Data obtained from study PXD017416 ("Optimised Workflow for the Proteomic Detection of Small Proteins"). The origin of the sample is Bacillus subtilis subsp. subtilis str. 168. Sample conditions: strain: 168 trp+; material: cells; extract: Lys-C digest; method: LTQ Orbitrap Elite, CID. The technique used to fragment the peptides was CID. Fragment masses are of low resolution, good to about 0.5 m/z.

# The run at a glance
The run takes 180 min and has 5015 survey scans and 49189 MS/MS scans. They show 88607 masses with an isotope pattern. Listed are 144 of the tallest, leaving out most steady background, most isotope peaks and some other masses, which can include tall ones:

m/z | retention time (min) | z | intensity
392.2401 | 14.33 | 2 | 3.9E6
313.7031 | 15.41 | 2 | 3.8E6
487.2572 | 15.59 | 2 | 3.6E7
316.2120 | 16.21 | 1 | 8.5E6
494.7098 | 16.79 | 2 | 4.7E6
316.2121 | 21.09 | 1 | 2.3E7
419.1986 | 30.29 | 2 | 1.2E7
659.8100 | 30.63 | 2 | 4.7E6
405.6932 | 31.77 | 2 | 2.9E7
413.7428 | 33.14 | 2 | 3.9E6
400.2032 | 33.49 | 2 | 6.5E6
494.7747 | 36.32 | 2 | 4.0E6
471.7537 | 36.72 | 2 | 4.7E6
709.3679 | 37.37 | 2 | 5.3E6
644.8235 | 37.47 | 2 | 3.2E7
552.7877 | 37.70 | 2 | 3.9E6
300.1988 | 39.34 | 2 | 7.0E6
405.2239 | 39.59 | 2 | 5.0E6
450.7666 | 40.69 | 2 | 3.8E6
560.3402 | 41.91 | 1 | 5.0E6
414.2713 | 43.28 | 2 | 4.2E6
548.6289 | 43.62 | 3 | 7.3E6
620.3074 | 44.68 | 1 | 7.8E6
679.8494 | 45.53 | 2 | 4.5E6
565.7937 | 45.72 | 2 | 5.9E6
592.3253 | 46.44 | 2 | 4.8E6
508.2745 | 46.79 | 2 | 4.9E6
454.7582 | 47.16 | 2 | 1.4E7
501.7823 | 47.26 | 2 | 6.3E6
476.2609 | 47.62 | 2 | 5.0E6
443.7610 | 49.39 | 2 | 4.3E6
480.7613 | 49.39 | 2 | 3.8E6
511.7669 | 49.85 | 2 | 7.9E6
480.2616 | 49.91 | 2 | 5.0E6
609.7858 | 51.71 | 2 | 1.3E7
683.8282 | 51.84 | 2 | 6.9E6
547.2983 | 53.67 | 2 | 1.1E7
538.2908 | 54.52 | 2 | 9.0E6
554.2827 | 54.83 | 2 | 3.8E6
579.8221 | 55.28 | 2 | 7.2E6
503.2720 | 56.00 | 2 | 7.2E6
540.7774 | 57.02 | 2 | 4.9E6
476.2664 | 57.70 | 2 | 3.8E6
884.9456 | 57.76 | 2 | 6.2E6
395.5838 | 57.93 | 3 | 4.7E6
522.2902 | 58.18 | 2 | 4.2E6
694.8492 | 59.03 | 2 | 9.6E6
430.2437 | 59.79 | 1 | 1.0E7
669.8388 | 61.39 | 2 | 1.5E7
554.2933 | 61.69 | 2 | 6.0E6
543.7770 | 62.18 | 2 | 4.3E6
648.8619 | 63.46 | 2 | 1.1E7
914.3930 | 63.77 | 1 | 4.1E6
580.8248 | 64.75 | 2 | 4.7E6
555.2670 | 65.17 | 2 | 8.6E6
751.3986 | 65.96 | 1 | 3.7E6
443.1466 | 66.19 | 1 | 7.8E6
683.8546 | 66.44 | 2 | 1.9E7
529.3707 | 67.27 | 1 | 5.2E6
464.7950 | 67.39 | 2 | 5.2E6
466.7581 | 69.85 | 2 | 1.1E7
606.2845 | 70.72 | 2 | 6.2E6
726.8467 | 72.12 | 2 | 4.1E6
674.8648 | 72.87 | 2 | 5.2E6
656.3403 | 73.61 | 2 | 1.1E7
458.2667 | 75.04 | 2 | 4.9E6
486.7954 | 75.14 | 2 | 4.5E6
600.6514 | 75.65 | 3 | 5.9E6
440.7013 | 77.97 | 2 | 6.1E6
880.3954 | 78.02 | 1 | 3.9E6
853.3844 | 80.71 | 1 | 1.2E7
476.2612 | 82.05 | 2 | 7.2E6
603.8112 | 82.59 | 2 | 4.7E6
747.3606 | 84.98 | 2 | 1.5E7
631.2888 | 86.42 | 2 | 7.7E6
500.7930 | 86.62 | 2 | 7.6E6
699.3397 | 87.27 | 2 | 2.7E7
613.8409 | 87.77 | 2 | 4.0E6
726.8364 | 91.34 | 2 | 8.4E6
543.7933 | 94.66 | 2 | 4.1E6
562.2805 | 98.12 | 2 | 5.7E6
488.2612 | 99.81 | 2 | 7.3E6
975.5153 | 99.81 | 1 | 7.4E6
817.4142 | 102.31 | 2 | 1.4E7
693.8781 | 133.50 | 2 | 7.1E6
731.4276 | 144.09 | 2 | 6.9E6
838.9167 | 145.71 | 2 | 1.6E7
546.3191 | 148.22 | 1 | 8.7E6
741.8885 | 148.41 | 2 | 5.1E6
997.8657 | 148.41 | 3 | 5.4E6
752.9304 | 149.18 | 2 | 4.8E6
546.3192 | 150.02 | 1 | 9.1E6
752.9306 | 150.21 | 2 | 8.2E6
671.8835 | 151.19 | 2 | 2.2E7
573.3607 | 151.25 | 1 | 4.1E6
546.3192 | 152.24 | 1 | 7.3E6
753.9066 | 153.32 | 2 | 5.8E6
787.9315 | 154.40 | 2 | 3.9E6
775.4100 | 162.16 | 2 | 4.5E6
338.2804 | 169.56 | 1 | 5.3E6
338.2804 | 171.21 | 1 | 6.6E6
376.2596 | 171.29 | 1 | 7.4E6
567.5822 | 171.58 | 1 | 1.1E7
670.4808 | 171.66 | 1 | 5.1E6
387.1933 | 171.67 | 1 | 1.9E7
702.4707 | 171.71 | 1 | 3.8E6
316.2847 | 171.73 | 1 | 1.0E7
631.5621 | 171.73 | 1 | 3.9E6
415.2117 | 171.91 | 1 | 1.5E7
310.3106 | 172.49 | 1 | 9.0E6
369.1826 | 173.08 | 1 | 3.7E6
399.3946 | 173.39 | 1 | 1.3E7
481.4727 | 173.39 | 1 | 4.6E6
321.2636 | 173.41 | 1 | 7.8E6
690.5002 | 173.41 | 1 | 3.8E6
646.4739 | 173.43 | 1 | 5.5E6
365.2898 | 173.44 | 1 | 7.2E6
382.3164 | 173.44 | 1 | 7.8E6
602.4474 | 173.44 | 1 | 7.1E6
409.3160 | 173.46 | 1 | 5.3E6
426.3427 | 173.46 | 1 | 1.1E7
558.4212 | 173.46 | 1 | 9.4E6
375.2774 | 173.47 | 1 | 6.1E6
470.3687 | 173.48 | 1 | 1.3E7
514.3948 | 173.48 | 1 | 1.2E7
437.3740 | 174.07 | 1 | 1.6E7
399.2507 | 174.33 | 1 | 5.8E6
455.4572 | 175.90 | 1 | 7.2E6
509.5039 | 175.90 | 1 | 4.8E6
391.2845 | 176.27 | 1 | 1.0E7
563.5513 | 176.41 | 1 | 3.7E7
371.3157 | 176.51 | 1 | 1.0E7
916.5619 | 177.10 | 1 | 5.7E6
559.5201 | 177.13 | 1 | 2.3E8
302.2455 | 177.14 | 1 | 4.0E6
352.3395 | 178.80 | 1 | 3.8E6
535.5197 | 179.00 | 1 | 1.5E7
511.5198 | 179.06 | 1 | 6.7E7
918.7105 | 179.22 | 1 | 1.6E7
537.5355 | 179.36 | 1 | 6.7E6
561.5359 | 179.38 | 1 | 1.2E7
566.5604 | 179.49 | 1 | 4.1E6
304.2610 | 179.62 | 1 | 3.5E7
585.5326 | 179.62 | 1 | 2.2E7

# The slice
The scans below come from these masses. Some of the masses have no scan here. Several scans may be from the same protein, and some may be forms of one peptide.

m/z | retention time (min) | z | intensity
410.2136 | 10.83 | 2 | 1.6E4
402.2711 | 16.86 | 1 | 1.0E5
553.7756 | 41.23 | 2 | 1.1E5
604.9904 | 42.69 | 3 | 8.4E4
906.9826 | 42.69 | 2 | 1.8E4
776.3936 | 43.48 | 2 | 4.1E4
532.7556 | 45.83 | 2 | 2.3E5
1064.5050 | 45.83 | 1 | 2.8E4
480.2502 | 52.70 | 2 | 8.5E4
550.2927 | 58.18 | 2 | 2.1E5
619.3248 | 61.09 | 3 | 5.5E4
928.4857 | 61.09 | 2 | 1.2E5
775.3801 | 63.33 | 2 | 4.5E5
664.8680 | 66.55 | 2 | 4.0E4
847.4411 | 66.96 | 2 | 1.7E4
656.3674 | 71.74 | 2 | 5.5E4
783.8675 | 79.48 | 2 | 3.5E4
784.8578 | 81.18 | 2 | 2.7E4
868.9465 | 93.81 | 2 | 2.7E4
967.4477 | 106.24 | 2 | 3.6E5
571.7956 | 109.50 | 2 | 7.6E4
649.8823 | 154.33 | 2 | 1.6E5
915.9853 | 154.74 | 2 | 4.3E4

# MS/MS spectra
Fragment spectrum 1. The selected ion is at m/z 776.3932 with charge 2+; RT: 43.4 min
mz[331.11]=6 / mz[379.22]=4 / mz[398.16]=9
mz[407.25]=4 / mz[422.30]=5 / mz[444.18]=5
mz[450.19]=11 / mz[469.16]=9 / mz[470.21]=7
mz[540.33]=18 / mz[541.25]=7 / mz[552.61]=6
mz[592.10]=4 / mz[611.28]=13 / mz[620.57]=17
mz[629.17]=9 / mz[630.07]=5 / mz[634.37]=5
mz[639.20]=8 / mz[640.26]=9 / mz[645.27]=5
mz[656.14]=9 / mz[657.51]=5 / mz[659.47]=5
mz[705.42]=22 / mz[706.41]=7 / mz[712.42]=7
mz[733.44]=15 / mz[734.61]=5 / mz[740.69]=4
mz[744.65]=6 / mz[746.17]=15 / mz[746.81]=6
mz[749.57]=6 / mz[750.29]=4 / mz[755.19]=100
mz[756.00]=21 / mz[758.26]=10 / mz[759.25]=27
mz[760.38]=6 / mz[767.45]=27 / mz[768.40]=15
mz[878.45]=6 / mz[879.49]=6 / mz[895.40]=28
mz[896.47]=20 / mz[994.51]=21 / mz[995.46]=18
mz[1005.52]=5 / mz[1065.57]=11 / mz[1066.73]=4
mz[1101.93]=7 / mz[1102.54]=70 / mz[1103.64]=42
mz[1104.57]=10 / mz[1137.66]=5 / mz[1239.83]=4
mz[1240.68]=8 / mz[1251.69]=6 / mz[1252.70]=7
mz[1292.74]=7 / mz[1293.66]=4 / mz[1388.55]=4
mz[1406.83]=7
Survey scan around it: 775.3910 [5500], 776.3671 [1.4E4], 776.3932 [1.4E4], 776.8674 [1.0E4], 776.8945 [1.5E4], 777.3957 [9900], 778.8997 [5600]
Likeliest peptide: (carb)-VVAHPNEQSGTELK (prob. 0.85)
Protein: Methyl-accepting chemotaxis protein McpA (mcpA, P39214)
Ion assignments: y6 (634.37), y10 (1102.54), y11++ (620.57), y12++ (656.14), y13++ (705.42), b4 (450.19), y11-H2O++ (611.28), b13-NH3 (1388.55), a4 (422.30), prec-H2O++ (767.45), y10 isotope (1103.64)

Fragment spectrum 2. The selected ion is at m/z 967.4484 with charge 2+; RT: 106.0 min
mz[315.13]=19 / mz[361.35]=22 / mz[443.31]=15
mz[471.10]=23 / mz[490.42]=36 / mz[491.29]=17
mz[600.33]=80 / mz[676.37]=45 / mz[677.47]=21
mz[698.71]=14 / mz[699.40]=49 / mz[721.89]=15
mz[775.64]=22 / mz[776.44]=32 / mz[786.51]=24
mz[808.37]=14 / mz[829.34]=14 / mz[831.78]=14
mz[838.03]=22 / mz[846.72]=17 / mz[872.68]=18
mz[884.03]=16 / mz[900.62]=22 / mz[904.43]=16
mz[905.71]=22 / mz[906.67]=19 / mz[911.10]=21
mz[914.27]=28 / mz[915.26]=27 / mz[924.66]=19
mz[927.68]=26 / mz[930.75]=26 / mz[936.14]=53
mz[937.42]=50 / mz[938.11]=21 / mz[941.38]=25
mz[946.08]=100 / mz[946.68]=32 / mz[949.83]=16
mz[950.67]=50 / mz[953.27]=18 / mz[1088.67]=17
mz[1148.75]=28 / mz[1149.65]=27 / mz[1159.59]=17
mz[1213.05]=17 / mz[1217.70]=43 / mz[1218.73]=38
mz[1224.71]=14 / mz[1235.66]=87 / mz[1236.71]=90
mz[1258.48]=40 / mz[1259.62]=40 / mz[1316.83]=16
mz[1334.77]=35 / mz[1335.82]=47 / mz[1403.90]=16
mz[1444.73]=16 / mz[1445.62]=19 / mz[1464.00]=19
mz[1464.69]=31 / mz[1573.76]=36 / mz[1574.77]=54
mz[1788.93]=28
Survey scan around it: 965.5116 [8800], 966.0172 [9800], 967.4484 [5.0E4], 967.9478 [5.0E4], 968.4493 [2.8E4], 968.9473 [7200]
Likeliest peptide: (carb)-AENLEVSDEEVDAELTK (prob. 0.85)
Protein: Trigger factor (tig, P80698)
Ion assignments: y3 (361.35), y4 (490.42), y6 (676.37), y7 (775.64), y8 (904.43), y10 (1148.75), y11 (1235.66), y12 (1334.77), b5 (600.33), b6 (699.40), b7 (786.51), b10 (1159.59), b13 (1444.73), b14 (1573.76), a4 (443.31), y6 isotope (677.47)

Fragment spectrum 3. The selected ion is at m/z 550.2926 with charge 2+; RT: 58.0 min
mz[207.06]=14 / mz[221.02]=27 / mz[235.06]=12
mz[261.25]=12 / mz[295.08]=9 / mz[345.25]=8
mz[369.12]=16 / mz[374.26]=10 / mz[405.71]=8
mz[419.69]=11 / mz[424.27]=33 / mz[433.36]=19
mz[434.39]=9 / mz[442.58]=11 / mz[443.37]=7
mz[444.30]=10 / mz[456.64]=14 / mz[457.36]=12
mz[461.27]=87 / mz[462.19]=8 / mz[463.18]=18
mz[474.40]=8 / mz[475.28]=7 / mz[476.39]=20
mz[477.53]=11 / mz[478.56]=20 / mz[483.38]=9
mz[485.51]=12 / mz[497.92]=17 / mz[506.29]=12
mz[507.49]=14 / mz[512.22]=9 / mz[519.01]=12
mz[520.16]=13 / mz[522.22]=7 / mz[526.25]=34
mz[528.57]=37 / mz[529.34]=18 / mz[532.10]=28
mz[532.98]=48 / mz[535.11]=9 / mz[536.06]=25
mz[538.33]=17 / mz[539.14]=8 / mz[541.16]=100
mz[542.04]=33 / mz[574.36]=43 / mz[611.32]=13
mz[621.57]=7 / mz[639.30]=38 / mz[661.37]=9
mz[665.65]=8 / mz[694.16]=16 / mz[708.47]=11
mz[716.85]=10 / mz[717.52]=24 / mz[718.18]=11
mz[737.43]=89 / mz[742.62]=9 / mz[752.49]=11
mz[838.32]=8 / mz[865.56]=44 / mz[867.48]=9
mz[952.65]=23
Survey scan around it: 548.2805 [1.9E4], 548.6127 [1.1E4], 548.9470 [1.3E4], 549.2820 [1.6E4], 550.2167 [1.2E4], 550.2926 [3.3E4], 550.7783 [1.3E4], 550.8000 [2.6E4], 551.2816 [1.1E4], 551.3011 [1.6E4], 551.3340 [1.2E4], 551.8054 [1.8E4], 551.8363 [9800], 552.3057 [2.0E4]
Likeliest peptide: FSQYISINK (prob. 0.99)
Protein: Methyl-accepting chemotaxis protein McpA (mcpA, P39214)
Ion assignments: y2 (261.25), y3 (374.26), y4 (461.27), y5 (574.36), y6 (737.43), y7 (865.56), y7++ (433.36), y8 (952.65), b2 (235.06), b4 (526.25), b5 (639.30), b3-H2O (345.25), a2 (207.06), prec-H2O++ (541.16), y4 isotope (462.19)

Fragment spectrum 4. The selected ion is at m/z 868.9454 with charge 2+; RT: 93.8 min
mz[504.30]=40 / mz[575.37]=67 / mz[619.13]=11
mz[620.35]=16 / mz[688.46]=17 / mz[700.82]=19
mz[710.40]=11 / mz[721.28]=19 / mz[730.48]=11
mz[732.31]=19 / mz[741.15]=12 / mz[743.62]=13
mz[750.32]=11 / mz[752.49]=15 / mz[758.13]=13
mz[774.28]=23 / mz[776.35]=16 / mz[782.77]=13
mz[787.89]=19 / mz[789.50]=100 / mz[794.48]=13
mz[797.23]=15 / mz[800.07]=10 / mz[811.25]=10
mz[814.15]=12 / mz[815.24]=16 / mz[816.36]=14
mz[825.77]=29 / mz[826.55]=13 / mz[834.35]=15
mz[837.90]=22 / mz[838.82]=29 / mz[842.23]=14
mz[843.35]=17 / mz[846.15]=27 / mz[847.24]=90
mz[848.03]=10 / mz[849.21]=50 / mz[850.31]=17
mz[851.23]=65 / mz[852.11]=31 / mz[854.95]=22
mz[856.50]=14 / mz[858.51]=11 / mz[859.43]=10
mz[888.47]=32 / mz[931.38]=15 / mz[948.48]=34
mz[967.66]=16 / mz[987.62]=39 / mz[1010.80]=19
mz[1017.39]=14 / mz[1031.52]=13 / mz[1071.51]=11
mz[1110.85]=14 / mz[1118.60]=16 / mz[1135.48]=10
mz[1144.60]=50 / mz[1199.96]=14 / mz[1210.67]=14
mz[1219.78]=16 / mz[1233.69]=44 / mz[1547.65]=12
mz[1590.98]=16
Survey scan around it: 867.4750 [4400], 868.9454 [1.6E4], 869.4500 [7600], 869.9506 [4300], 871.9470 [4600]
Likeliest peptide: (carb)-TASTNTMVVTIAQQTK (prob. 0.75)
Protein: Methyl-accepting chemotaxis protein McpA (mcpA, P39214), if the peptide is right
Ion assignments: y4 (504.30), y5 (575.37), y6 (688.46), y7 (789.50), y8 (888.47), y9 (987.62), y10 (1118.60), y11 (1219.78), y15++ (797.23), b7 (750.32), b9 (948.48), b12 (1233.69), b7-H2O (732.31), b9-NH3 (931.38), b10-H2O (1031.52), b11-H2O (1144.60)

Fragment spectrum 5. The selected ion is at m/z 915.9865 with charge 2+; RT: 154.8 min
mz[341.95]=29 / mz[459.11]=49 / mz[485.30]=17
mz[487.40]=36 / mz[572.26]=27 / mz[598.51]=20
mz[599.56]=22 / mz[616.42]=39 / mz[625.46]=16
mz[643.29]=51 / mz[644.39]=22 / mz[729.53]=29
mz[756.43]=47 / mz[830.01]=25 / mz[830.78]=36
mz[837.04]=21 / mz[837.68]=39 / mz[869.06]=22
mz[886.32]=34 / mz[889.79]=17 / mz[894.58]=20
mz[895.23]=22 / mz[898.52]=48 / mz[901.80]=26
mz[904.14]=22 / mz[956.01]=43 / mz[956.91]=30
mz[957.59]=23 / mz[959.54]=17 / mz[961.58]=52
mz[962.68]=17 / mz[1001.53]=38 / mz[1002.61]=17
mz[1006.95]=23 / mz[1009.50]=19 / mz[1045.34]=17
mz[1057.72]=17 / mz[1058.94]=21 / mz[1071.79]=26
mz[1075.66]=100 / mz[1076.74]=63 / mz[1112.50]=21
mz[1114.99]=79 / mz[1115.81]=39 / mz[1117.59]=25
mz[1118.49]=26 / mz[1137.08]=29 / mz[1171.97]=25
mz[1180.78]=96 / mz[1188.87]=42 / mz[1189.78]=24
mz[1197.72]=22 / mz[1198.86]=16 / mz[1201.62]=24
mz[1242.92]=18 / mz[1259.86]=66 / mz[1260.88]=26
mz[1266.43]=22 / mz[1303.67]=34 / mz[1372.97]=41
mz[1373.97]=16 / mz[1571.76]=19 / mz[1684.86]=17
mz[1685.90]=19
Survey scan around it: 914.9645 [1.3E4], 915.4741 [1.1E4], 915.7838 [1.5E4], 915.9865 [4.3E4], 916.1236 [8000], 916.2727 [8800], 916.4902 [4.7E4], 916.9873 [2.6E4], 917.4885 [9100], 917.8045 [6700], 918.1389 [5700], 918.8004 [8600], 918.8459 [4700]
Likeliest peptide: (carb)-DGSGVIAINMTIENLLK (prob. 0.80)
Protein: Methyl-accepting chemotaxis protein McpA (mcpA, P39214), if the peptide is right
Ion assignments: y4 (487.40), y5 (616.42), y6 (729.53), y8 (961.58), y9 (1075.66), y10 (1188.87), y11 (1259.86), y12 (1372.97), y16++ (837.04), b5 (459.11), b6 (572.26), b7 (643.29), b8 (756.43), b10 (1001.53), b15 (1571.76), b16 (1684.86), y5-H2O (598.51), y9-H2O (1057.72), b7-H2O (625.46), b12-H2O (1197.72), b7 isotope (644.39), y8 isotope (962.68), b10 isotope (1002.61), y9 isotope (1076.74), y10 isotope (1189.78), b12-H2O isotope (1198.86), y11 isotope (1260.88), y12 isotope (1373.97), b16 isotope (1685.90)

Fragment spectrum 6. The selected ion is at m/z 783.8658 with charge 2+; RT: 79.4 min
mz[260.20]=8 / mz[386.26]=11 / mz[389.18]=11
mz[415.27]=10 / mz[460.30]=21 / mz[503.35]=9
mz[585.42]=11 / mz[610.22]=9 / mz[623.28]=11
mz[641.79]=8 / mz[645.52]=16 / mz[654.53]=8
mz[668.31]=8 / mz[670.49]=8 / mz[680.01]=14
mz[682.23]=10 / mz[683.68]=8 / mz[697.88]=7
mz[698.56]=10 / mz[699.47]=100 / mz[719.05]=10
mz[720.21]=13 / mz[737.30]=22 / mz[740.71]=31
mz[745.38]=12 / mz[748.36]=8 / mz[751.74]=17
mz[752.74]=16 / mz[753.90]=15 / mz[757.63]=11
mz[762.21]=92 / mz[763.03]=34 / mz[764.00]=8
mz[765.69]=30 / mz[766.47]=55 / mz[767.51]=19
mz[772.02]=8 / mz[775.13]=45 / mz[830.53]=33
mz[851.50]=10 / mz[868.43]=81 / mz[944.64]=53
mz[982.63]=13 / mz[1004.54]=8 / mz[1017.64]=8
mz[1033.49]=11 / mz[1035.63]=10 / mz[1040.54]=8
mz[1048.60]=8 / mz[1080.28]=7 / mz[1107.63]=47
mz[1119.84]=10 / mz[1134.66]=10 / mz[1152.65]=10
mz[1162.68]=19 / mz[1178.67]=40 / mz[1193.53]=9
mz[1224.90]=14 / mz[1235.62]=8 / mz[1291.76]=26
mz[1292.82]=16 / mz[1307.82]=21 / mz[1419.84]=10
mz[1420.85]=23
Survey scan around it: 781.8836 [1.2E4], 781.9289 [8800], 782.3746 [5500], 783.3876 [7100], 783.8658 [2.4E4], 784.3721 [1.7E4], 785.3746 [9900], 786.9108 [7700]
Likeliest peptide: (cam)-MAEAYNMPVENIK (prob. 0.70)
Protein: Trigger factor (tig, P80698), if the peptide is right
Ion assignments: y4 (503.35), y6 (699.47), y7 (830.53), y8 (944.64), y9 (1107.63), y10 (1178.67), y11++ (654.53), b3 (389.18), b4 (460.30), b5 (623.28), b6 (737.30), b7 (868.43), b10 (1193.53), b12 (1420.85), y5-NH3 (585.42), y11-H2O++ (645.52), b2 or y2 (260.20), y11 or b11 (1307.82), prec-H2O++ (775.13)

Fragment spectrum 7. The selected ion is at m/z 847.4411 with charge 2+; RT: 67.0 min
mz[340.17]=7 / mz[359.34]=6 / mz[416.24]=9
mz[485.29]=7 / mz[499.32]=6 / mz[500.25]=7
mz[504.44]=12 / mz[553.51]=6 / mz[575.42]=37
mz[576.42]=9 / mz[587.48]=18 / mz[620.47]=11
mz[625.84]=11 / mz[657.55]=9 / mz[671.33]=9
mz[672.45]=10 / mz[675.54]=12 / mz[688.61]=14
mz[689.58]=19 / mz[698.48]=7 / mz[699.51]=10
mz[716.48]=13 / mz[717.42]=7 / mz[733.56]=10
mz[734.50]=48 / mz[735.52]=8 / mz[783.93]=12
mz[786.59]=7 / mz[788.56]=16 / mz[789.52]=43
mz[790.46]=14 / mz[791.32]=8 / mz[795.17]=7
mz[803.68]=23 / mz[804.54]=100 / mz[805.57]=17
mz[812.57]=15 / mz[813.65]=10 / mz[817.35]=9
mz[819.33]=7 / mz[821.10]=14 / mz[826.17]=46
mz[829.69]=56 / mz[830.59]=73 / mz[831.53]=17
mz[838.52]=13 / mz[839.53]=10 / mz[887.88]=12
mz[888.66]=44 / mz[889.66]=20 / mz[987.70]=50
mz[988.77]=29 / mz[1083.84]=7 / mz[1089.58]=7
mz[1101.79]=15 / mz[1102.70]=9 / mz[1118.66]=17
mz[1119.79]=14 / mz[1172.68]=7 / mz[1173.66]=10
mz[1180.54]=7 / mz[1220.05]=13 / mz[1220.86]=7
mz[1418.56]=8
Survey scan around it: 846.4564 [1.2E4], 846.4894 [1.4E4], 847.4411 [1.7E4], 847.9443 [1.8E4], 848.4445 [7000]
Likeliest peptide: TASTNTMVVTIAQQTK (prob. 0.99)
Protein: Methyl-accepting chemotaxis protein McpA (mcpA, P39214)
Ion assignments: y4 (504.44), y5 (575.42), y6 (688.61), y7 (789.52), y8 (888.66), y9 (987.70), y10 (1118.66), y3-NH3 (359.34), b7-H2O (689.58), b8-H2O (788.56), b12-H2O (1172.68), b12-NH3 (1173.66), b11-H2O or y10-NH3 (1101.79), prec-H2O++ (838.52), y7 isotope (790.46), y8 isotope (889.66), y9 isotope (988.77)

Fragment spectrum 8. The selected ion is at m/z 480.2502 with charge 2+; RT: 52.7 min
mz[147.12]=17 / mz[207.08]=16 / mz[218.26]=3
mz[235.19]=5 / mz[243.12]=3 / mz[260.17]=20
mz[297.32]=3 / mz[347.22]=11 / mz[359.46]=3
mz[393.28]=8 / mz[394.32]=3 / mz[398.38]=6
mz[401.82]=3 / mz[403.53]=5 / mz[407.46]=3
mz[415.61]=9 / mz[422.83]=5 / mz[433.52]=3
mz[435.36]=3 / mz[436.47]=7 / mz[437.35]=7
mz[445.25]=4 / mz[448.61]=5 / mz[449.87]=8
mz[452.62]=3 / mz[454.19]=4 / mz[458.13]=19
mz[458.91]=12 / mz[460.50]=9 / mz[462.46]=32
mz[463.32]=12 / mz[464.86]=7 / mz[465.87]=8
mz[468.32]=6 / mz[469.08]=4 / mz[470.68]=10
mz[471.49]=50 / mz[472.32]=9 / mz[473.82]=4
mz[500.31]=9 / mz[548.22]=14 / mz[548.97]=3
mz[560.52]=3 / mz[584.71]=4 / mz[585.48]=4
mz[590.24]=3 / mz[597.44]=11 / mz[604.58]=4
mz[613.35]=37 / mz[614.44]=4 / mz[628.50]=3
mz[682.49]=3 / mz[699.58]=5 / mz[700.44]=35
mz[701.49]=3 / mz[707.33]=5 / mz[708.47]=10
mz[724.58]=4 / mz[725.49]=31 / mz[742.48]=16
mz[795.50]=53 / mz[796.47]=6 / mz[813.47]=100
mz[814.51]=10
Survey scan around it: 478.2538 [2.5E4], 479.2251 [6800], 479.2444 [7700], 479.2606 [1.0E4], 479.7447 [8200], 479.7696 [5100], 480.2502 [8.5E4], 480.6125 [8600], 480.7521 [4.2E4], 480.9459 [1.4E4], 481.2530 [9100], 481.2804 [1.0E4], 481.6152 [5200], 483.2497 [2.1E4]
Likeliest peptide: SFQHISLQ (prob. 0.99)
Protein: Adenine deaminase (adeC, P39761)
Ion assignments: y1 (147.12), y2 (260.17), y3 (347.22), y4 (460.50), y5 (597.44), y6 (725.49), b2 (235.19), b4 (500.31), b5 (613.35), b6 (700.44), b7 (813.47), y6-NH3 (708.47), b7-H2O (795.50), a2 (207.08), prec-H2O++ (471.49), b5 isotope (614.44), b6 isotope (701.49), b7 isotope (814.51)

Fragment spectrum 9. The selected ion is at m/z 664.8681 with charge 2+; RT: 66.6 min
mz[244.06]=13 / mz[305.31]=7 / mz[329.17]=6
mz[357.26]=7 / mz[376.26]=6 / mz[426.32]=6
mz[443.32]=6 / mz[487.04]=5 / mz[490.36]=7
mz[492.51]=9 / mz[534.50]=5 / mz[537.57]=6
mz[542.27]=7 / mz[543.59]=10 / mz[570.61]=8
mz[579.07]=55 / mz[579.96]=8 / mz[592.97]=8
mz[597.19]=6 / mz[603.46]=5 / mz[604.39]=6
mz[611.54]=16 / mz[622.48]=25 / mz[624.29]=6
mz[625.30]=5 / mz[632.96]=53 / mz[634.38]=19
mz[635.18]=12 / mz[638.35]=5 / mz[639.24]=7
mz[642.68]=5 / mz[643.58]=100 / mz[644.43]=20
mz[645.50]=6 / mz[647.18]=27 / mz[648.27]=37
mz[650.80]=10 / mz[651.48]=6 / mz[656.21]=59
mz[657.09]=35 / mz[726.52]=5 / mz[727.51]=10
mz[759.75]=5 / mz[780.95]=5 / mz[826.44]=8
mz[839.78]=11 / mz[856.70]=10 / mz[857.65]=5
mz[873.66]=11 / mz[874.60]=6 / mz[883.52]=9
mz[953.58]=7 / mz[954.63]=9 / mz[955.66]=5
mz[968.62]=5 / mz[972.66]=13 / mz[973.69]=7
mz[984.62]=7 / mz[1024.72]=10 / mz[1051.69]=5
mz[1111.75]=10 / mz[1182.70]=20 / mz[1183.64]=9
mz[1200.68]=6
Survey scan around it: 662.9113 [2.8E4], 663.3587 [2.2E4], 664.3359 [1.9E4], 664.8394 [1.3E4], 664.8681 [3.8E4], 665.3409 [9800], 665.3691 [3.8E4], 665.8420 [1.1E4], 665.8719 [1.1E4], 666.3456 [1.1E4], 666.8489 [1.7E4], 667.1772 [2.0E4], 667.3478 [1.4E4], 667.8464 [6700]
Likeliest peptide: (carb)-EALVNRLNASAK (prob. 0.85)
Protein: Adenine deaminase (adeC, P39761)
Ion assignments: y3 (305.31), y4 (376.26), y5 (490.36), y6 (603.46), y8 (873.66), y9 (972.66), y9++ (487.04), y10++ (543.59), y11++ (579.07), b3 (357.26), b6 (726.52), b8 (953.58), b9 (1024.72), b10 (1111.75), b11 (1182.70), y9-H2O (954.63), prec-H2O++ (656.21), y8 isotope (874.60), y9 isotope (973.69), b11 isotope (1183.64)

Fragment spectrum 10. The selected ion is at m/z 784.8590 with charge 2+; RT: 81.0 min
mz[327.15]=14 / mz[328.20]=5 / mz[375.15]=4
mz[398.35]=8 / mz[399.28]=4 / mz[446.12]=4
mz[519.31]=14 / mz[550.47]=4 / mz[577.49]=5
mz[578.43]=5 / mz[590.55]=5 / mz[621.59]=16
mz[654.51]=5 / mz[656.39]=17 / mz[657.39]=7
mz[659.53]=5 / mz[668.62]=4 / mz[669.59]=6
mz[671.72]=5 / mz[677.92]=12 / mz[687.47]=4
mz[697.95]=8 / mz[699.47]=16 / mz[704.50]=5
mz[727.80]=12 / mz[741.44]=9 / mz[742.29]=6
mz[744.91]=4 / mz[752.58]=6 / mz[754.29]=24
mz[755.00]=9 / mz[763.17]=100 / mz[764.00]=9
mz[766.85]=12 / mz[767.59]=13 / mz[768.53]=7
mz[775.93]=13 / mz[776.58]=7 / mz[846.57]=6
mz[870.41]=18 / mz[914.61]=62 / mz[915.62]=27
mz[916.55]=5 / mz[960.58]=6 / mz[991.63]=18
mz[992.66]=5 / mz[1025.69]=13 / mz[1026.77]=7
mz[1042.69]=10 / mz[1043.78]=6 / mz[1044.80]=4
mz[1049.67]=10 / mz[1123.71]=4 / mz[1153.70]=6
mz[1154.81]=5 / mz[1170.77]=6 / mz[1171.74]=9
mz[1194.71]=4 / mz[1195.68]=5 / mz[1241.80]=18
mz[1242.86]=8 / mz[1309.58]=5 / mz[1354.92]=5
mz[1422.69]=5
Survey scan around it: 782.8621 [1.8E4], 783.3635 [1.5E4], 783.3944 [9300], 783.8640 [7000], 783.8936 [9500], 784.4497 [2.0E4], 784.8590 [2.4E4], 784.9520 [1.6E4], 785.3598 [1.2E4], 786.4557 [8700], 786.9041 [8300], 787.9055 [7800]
Likeliest peptide: (carb)-MAEAYNM(ox)PVENIK (prob. 0.40)
Protein: Trigger factor (tig, P80698), if the peptide is right
Ion assignments: y6 (699.47), y7 (846.57), y8 (960.58), y9 (1123.71), y10 (1194.71), y12++ (697.95), b3 (375.15), b4 (446.12), b7 (870.41), b11 (1309.58), b12 (1422.69), prec-H2O++ (775.93)

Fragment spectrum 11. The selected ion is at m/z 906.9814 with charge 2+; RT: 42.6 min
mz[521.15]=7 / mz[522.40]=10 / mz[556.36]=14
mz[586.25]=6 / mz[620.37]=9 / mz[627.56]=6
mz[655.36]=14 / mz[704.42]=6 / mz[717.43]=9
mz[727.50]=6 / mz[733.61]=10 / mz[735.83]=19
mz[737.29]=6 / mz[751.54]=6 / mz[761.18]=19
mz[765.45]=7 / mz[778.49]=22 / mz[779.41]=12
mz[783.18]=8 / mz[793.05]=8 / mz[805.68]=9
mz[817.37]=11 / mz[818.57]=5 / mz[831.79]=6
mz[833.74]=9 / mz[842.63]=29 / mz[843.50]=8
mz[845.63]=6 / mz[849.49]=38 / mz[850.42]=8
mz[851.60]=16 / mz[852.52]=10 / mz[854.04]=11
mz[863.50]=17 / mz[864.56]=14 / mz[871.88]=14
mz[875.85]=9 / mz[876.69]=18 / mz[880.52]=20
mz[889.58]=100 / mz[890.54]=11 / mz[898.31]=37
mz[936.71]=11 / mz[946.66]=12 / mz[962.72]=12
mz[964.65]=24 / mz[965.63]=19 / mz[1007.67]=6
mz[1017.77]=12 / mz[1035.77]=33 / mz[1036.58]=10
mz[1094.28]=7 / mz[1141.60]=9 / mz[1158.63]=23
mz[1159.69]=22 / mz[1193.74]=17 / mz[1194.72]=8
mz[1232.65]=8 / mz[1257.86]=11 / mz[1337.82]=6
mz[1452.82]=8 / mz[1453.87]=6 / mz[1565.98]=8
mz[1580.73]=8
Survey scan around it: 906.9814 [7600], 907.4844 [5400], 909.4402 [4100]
Likeliest peptide: EVNGRVPVIAGTGSNNTK (prob. 0.99)
Protein: 4-hydroxy-tetrahydrodipicolinate synthase (dapA, Q04796)
Ion assignments: y6 (620.37), y8 (778.49), y9 (849.49), y10 (962.72), y12 (1158.63), y13 (1257.86), y16++ (793.05), y17++ (842.63), b5 (556.36), b6 (655.36), b8 (851.60), b9 (964.65), b10 (1035.77), b12 (1193.74), b14 (1337.82), b16 (1565.98), y7-NH3 (704.42), b9-H2O (946.66), b13-H2O (1232.65), a6 (627.56), a10 (1007.67), prec-H2O++ (898.31), y8 isotope (779.41), y9 isotope (850.42), b8 isotope (852.52), b10 isotope (1036.58), b12 isotope (1194.72)

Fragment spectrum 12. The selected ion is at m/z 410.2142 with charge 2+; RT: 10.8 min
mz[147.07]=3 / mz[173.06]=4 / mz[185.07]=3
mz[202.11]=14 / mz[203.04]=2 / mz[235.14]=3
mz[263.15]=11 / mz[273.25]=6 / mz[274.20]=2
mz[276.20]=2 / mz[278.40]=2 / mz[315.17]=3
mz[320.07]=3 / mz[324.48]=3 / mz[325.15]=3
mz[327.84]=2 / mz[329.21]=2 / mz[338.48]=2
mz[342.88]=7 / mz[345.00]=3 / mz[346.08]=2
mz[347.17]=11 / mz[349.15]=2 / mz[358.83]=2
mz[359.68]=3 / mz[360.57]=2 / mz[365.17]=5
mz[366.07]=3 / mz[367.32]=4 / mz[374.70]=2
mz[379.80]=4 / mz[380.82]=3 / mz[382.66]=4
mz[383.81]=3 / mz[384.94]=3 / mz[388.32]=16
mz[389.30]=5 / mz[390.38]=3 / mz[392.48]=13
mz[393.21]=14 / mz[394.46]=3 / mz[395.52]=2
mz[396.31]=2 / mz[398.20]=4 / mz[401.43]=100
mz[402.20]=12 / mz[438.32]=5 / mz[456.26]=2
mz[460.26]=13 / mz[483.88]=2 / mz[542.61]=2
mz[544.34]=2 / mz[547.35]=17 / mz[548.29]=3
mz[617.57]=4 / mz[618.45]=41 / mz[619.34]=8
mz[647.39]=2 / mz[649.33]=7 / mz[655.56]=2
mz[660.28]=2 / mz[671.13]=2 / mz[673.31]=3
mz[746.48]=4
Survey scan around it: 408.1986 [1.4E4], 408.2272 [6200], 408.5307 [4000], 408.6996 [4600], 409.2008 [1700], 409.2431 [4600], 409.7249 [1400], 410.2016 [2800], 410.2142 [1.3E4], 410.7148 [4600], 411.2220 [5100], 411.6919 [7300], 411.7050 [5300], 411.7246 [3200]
Likeliest peptide: SNASIAEK (prob. 0.99)
Protein: Methyl-accepting chemotaxis protein McpA (mcpA, P39214)
Ion assignments: y1 (147.07), y2 (276.20), y3 (347.17), y4 (460.26), y5 (547.35), y6 (618.45), b2 (202.11), b3 (273.25), b7 (673.31), b2-NH3 (185.07), b5-NH3 (456.26), prec-H2O++ (401.43), y5 isotope (548.29), y6 isotope (619.34)

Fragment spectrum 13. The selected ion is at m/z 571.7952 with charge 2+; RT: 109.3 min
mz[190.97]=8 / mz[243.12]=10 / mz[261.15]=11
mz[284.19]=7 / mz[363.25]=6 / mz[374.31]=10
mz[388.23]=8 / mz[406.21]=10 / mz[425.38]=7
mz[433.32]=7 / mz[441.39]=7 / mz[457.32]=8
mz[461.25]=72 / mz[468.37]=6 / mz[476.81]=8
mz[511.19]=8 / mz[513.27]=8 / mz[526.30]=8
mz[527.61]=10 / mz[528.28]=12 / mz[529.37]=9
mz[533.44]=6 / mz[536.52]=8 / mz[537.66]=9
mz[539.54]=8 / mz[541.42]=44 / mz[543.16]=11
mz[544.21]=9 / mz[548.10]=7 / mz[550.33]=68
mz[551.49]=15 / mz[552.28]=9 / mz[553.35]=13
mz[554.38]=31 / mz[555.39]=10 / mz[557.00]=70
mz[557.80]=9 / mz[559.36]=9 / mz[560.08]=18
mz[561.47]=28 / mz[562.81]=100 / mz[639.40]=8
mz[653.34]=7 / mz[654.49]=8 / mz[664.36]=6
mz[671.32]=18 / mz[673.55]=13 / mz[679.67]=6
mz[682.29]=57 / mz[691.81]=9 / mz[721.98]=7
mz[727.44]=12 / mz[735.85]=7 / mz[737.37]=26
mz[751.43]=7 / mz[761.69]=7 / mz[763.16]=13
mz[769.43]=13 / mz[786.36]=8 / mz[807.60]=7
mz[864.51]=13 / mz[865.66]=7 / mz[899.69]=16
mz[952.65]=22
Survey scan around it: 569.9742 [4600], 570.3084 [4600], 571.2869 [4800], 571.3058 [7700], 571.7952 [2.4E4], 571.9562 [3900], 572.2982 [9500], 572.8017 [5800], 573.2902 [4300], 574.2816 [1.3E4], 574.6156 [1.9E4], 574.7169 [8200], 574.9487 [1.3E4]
Relative to scan 3, this peptide measures about 43.01 Da heavier. Recurring here: that scan's y2, y3, y4, y6 and y7++. Moved by the same mass: that scan's b5 to 682.29.
Likeliest peptide: (carb)-FSQYISINK (prob. 0.85)
Protein: Methyl-accepting chemotaxis protein McpA (mcpA, P39214)
Ion assignments: y2 (261.15), y3 (374.31), y4 (461.25), y6 (737.37), y7++ (433.32), y8++ (476.81), b1 (190.97), b3 (406.21), b5 (682.29), b6 (769.43), y2-H2O (243.12), b3-H2O (388.23), b5-H2O (664.36), b6-H2O (751.43), b7-H2O (864.51), prec-H2O++ (562.81), b7-H2O isotope (865.66)

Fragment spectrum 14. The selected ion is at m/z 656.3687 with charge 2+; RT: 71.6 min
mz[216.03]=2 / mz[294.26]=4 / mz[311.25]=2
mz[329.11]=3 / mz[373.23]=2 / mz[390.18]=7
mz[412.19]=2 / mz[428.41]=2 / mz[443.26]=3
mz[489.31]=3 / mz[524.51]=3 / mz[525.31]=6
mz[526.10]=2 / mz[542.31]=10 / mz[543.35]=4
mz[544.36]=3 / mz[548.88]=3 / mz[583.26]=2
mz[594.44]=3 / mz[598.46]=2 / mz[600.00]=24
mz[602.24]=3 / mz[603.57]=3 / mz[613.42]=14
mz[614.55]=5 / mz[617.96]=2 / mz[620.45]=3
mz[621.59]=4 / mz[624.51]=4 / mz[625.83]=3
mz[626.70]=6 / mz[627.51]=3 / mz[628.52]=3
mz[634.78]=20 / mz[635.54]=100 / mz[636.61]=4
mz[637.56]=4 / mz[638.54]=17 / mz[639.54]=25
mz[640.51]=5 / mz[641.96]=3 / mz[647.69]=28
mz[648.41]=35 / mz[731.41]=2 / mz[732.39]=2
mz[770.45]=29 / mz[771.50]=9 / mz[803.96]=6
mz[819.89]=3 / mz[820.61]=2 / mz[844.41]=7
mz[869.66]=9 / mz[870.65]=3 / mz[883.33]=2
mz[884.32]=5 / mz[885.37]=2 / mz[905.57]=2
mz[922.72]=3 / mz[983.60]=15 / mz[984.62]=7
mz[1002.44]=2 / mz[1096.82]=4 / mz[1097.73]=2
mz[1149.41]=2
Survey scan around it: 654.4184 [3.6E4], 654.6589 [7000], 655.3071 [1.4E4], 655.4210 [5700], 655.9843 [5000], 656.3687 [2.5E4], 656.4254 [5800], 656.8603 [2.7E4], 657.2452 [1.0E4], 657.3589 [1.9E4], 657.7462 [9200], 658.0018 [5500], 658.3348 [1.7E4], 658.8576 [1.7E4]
Likeliest peptide: NTLNVLPAVNEK (prob. 0.99)
Protein: Adenine deaminase (adeC, P39761)
Ion assignments: y3 (390.18), y4 (489.31), y7 (770.45), y8 (869.66), y9 (983.60), y10++ (548.88), b2 (216.03), b4 (443.26), b5 (542.31), y3-NH3 (373.23), b3-H2O (311.25), b5-NH3 (525.31), b9-NH3 (905.57), prec-H2O++ (647.69), y7 isotope (771.50), y8 isotope (870.65), y9 isotope (984.62)

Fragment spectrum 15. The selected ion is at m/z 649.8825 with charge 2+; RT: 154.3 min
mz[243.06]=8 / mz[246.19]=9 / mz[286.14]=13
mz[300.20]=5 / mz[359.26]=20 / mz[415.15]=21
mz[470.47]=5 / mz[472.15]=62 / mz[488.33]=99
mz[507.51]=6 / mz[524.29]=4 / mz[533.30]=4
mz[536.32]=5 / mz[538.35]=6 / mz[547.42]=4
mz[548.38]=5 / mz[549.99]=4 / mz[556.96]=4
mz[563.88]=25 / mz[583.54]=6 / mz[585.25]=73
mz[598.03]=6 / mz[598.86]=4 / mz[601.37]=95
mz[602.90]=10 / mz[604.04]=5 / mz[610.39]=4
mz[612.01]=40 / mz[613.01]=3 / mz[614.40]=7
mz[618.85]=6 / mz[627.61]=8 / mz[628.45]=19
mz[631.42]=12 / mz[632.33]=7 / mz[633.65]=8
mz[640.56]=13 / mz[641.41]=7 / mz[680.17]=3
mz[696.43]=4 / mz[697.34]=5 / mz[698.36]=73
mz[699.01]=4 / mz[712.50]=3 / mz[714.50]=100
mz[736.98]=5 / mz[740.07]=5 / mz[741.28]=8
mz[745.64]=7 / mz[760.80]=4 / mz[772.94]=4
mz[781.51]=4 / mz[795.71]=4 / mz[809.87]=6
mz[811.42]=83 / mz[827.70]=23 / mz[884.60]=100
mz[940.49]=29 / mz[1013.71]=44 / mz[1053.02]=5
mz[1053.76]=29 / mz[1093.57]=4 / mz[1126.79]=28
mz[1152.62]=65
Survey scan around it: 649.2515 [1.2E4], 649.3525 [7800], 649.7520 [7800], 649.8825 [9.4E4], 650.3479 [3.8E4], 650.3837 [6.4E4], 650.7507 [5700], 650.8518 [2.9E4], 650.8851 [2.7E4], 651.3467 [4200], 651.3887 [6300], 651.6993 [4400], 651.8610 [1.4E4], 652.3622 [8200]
Likeliest peptide: (carb)-EIEGLIIEIVK (prob. 0.90)
Protein: Methyl-accepting chemotaxis protein McpA (mcpA, P39214)
Ion assignments: y2 (246.19), y3 (359.26), y4 (488.33), y5 (601.37), y6 (714.50), y7 (827.70), y8 (884.60), y9 (1013.71), y9++ (507.51), y10 (1126.79), y10++ (563.88), b2 (286.14), b3 (415.15), b4 (472.15), b5 (585.25), b6 (698.36), b7 (811.42), b8 (940.49), b9 (1053.76), b10 (1152.62), y6-H2O (696.43)

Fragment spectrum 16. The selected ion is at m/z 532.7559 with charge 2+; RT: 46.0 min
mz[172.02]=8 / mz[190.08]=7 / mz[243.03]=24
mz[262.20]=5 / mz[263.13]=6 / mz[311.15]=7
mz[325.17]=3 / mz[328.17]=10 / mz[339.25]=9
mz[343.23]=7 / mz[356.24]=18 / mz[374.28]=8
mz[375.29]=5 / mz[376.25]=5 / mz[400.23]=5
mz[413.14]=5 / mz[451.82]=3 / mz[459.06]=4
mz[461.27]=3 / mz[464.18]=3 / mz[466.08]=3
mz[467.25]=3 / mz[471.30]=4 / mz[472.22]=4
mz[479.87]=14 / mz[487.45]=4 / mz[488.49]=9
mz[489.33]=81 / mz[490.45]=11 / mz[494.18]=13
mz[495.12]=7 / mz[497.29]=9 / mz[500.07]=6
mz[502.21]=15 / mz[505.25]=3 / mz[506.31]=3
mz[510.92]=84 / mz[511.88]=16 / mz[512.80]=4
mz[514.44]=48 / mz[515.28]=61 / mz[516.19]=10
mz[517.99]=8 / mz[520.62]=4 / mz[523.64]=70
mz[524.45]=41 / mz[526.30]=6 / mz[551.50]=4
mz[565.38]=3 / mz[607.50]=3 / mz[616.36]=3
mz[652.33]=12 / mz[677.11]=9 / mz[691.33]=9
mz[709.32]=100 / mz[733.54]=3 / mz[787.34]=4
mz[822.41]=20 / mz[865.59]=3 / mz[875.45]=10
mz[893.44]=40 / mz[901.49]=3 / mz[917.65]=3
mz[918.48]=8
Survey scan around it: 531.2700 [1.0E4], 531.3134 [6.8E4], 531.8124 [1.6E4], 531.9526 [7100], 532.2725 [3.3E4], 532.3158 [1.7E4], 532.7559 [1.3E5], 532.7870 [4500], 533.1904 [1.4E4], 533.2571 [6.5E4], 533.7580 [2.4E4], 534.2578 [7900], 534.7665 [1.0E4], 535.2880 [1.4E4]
Likeliest peptide: (carb)-QAIGSTDAMK (prob. 0.90)
Protein: Trigger factor (tig, P80698)
Ion assignments: y4 (464.18), y5 (565.38), y6 (652.33), y7 (709.32), y8 (822.41), y9 (893.44), b1 (172.02), b2 (243.03), b3 (356.24), b4 (413.14), b8 (787.34), b9 (918.48), y7-H2O (691.33), y9-H2O (875.45), b3-NH3 (339.25), a3 (328.17), a5 (472.22), prec-H2O++ (523.64)

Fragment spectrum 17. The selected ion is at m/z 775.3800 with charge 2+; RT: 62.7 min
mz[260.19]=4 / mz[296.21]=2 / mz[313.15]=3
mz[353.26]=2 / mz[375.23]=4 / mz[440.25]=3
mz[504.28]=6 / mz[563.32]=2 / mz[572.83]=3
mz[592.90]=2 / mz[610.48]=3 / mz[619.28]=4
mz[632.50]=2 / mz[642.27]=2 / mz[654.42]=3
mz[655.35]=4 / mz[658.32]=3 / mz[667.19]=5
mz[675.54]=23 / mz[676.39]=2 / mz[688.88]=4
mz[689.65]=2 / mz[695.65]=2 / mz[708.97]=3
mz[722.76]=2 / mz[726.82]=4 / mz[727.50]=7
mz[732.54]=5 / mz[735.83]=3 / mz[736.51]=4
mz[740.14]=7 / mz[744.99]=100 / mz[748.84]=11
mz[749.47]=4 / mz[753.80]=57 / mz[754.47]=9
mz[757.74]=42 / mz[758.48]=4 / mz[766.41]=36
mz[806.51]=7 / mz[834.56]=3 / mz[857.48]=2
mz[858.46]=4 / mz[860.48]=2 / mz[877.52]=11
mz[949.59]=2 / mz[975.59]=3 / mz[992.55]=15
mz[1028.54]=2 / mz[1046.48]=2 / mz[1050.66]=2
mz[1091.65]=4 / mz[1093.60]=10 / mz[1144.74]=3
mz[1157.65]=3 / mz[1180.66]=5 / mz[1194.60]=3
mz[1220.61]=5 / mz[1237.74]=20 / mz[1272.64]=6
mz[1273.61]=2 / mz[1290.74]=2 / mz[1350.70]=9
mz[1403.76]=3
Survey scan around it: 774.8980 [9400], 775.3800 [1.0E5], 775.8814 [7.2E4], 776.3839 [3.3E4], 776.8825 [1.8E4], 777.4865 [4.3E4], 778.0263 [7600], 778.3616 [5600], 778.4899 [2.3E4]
Likeliest peptide: QAIGSTDAMK(carb)EDLK (prob. 0.90)
Protein: Trigger factor (tig, P80698)
Ion assignments: y2 (260.19), y3 (375.23), y4 (504.28), y5 (675.54), y6 (806.51), y7 (877.52), y8 (992.55), y9 (1093.60), y10 (1180.66), y11 (1237.74), y11++ (619.28), y12 (1350.70), b3 (313.15), b10 (1046.48), b12 (1290.74), y5-NH3 (658.32), y7-NH3 (860.48), y8-NH3 (975.59), y11-NH3 (1220.61), b3-NH3 (296.21), b4-NH3 (353.26), b5-NH3 (440.25), b7-H2O (655.35), b8-NH3 (727.50), b9-H2O (857.48), b9-NH3 (858.46), b10-H2O (1028.54), b11-H2O (1157.65), b12-H2O (1272.64), prec-H2O++ (766.41), y5 isotope (676.39)

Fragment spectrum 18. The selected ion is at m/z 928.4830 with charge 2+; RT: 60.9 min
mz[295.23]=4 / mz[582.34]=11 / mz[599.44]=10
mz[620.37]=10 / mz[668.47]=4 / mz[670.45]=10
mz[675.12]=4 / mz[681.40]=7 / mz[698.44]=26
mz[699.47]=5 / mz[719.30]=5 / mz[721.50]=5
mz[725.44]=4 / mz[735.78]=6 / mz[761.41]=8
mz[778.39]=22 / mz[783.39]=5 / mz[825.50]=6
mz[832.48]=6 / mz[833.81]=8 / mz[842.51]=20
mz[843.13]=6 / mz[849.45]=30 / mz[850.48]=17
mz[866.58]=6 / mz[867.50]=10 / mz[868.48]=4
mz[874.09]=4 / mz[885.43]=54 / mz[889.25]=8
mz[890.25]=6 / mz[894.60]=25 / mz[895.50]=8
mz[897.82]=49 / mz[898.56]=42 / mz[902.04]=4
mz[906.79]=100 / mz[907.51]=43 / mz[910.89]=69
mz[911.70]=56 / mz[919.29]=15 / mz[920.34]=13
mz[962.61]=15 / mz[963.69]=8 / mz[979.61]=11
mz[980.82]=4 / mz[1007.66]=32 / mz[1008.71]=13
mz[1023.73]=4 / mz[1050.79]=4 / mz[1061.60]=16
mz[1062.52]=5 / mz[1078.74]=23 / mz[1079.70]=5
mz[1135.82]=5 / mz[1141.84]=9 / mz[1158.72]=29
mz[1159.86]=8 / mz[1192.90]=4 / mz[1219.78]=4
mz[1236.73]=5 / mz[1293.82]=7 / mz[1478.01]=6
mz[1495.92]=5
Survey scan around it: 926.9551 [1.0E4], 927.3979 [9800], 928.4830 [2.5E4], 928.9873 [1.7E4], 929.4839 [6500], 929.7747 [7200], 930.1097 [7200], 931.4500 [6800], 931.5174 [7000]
Against scan 11, the neutral mass is about 43.00 Da heavier. The peaks in common include scan 11's y6, y9, y10, y12 and y17++. Moved by the same mass: scan 11's b5 to 599.44, b6 to 698.44, b8 to 894.60, b9 to 1007.66, b10 to 1078.74.
Likeliest peptide: (carb)-EVNGRVPVIAGTGSNNTK (prob. 0.85)
Protein: 4-hydroxy-tetrahydrodipicolinate synthase (dapA, Q04796)
Ion assignments: y6 (620.37), y7 (721.50), y9 (849.45), y10 (962.61), y11 (1061.60), y12 (1158.72), y17++ (842.51), b5 (599.44), b6 (698.44), b8 (894.60), b9 (1007.66), b10 (1078.74), b11 (1135.82), b12 (1236.73), b13 (1293.82), y8-NH3 (761.41), y9-NH3 (832.48), b5-NH3 (582.34), b6-NH3 (681.40), b12-NH3 (1219.78), a6 (670.45), a8 (866.58), a9 (979.61), a10 (1050.79), y8 or b7-NH3 (778.39), b6 isotope (699.47), y9 isotope (850.48), b8 isotope (895.50), y10 isotope (963.69), b9 isotope (1008.71), y11 isotope (1062.52), b10 isotope (1079.70), y12 isotope (1159.86)

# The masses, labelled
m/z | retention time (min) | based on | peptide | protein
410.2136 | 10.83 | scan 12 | SNASIAEK | mcpA
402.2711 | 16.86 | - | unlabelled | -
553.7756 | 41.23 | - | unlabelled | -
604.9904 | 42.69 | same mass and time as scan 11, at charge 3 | EVNGRVPVIAGTGSNNTK | dapA
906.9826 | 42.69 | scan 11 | EVNGRVPVIAGTGSNNTK | dapA
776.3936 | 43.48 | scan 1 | (carb)-VVAHPNEQSGTELK | mcpA
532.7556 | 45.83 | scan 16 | (carb)-QAIGSTDAMK | tig
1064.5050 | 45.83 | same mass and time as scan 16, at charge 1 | (carb)-QAIGSTDAMK | tig
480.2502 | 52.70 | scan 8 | SFQHISLQ | adeC
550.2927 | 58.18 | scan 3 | FSQYISINK | mcpA
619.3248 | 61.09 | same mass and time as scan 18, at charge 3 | (carb)-EVNGRVPVIAGTGSNNTK | dapA
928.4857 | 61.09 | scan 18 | (carb)-EVNGRVPVIAGTGSNNTK | dapA
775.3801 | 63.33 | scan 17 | QAIGSTDAMK(carb)EDLK | tig
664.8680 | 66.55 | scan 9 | (carb)-EALVNRLNASAK | adeC
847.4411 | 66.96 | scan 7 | TASTNTMVVTIAQQTK | mcpA
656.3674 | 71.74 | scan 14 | NTLNVLPAVNEK | adeC
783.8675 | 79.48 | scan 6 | (cam)-MAEAYNMPVENIK (uncertain) | tig, if the peptide is right
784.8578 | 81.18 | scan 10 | (carb)-MAEAYNM(ox)PVENIK (only a guess) | tig, if the peptide is right
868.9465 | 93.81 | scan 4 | (carb)-TASTNTMVVTIAQQTK (uncertain) | mcpA, if the peptide is right
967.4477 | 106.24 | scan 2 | (carb)-AENLEVSDEEVDAELTK | tig
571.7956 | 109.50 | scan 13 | (carb)-FSQYISINK | mcpA
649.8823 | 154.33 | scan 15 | (carb)-EIEGLIIEIVK | mcpA
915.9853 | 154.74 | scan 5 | (carb)-DGSGVIAINMTIENLLK (uncertain) | mcpA, if the peptide is right

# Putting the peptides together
- Scans 1, 3, 7, 12, 13 and 15: 5 peptides of Methyl-accepting chemotaxis protein McpA (mcpA, P39214). These scans cover residues 90-106, 158-173, 212-225 and 531-541 of its 661 residues. Scans 4 and 5 may belong here too.
- Scans 2, 16 and 17: 3 peptides of Trigger factor (tig, P80698). These scans cover residues 369-385 and 399-412 of its 424 residues. Scans 6 and 10 may belong here too.
- Scans 8, 9 and 14: 3 peptides of Adenine deaminase (adeC, P39761). These scans cover residues 4-15, 249-260 and 570-577 of its 577 residues.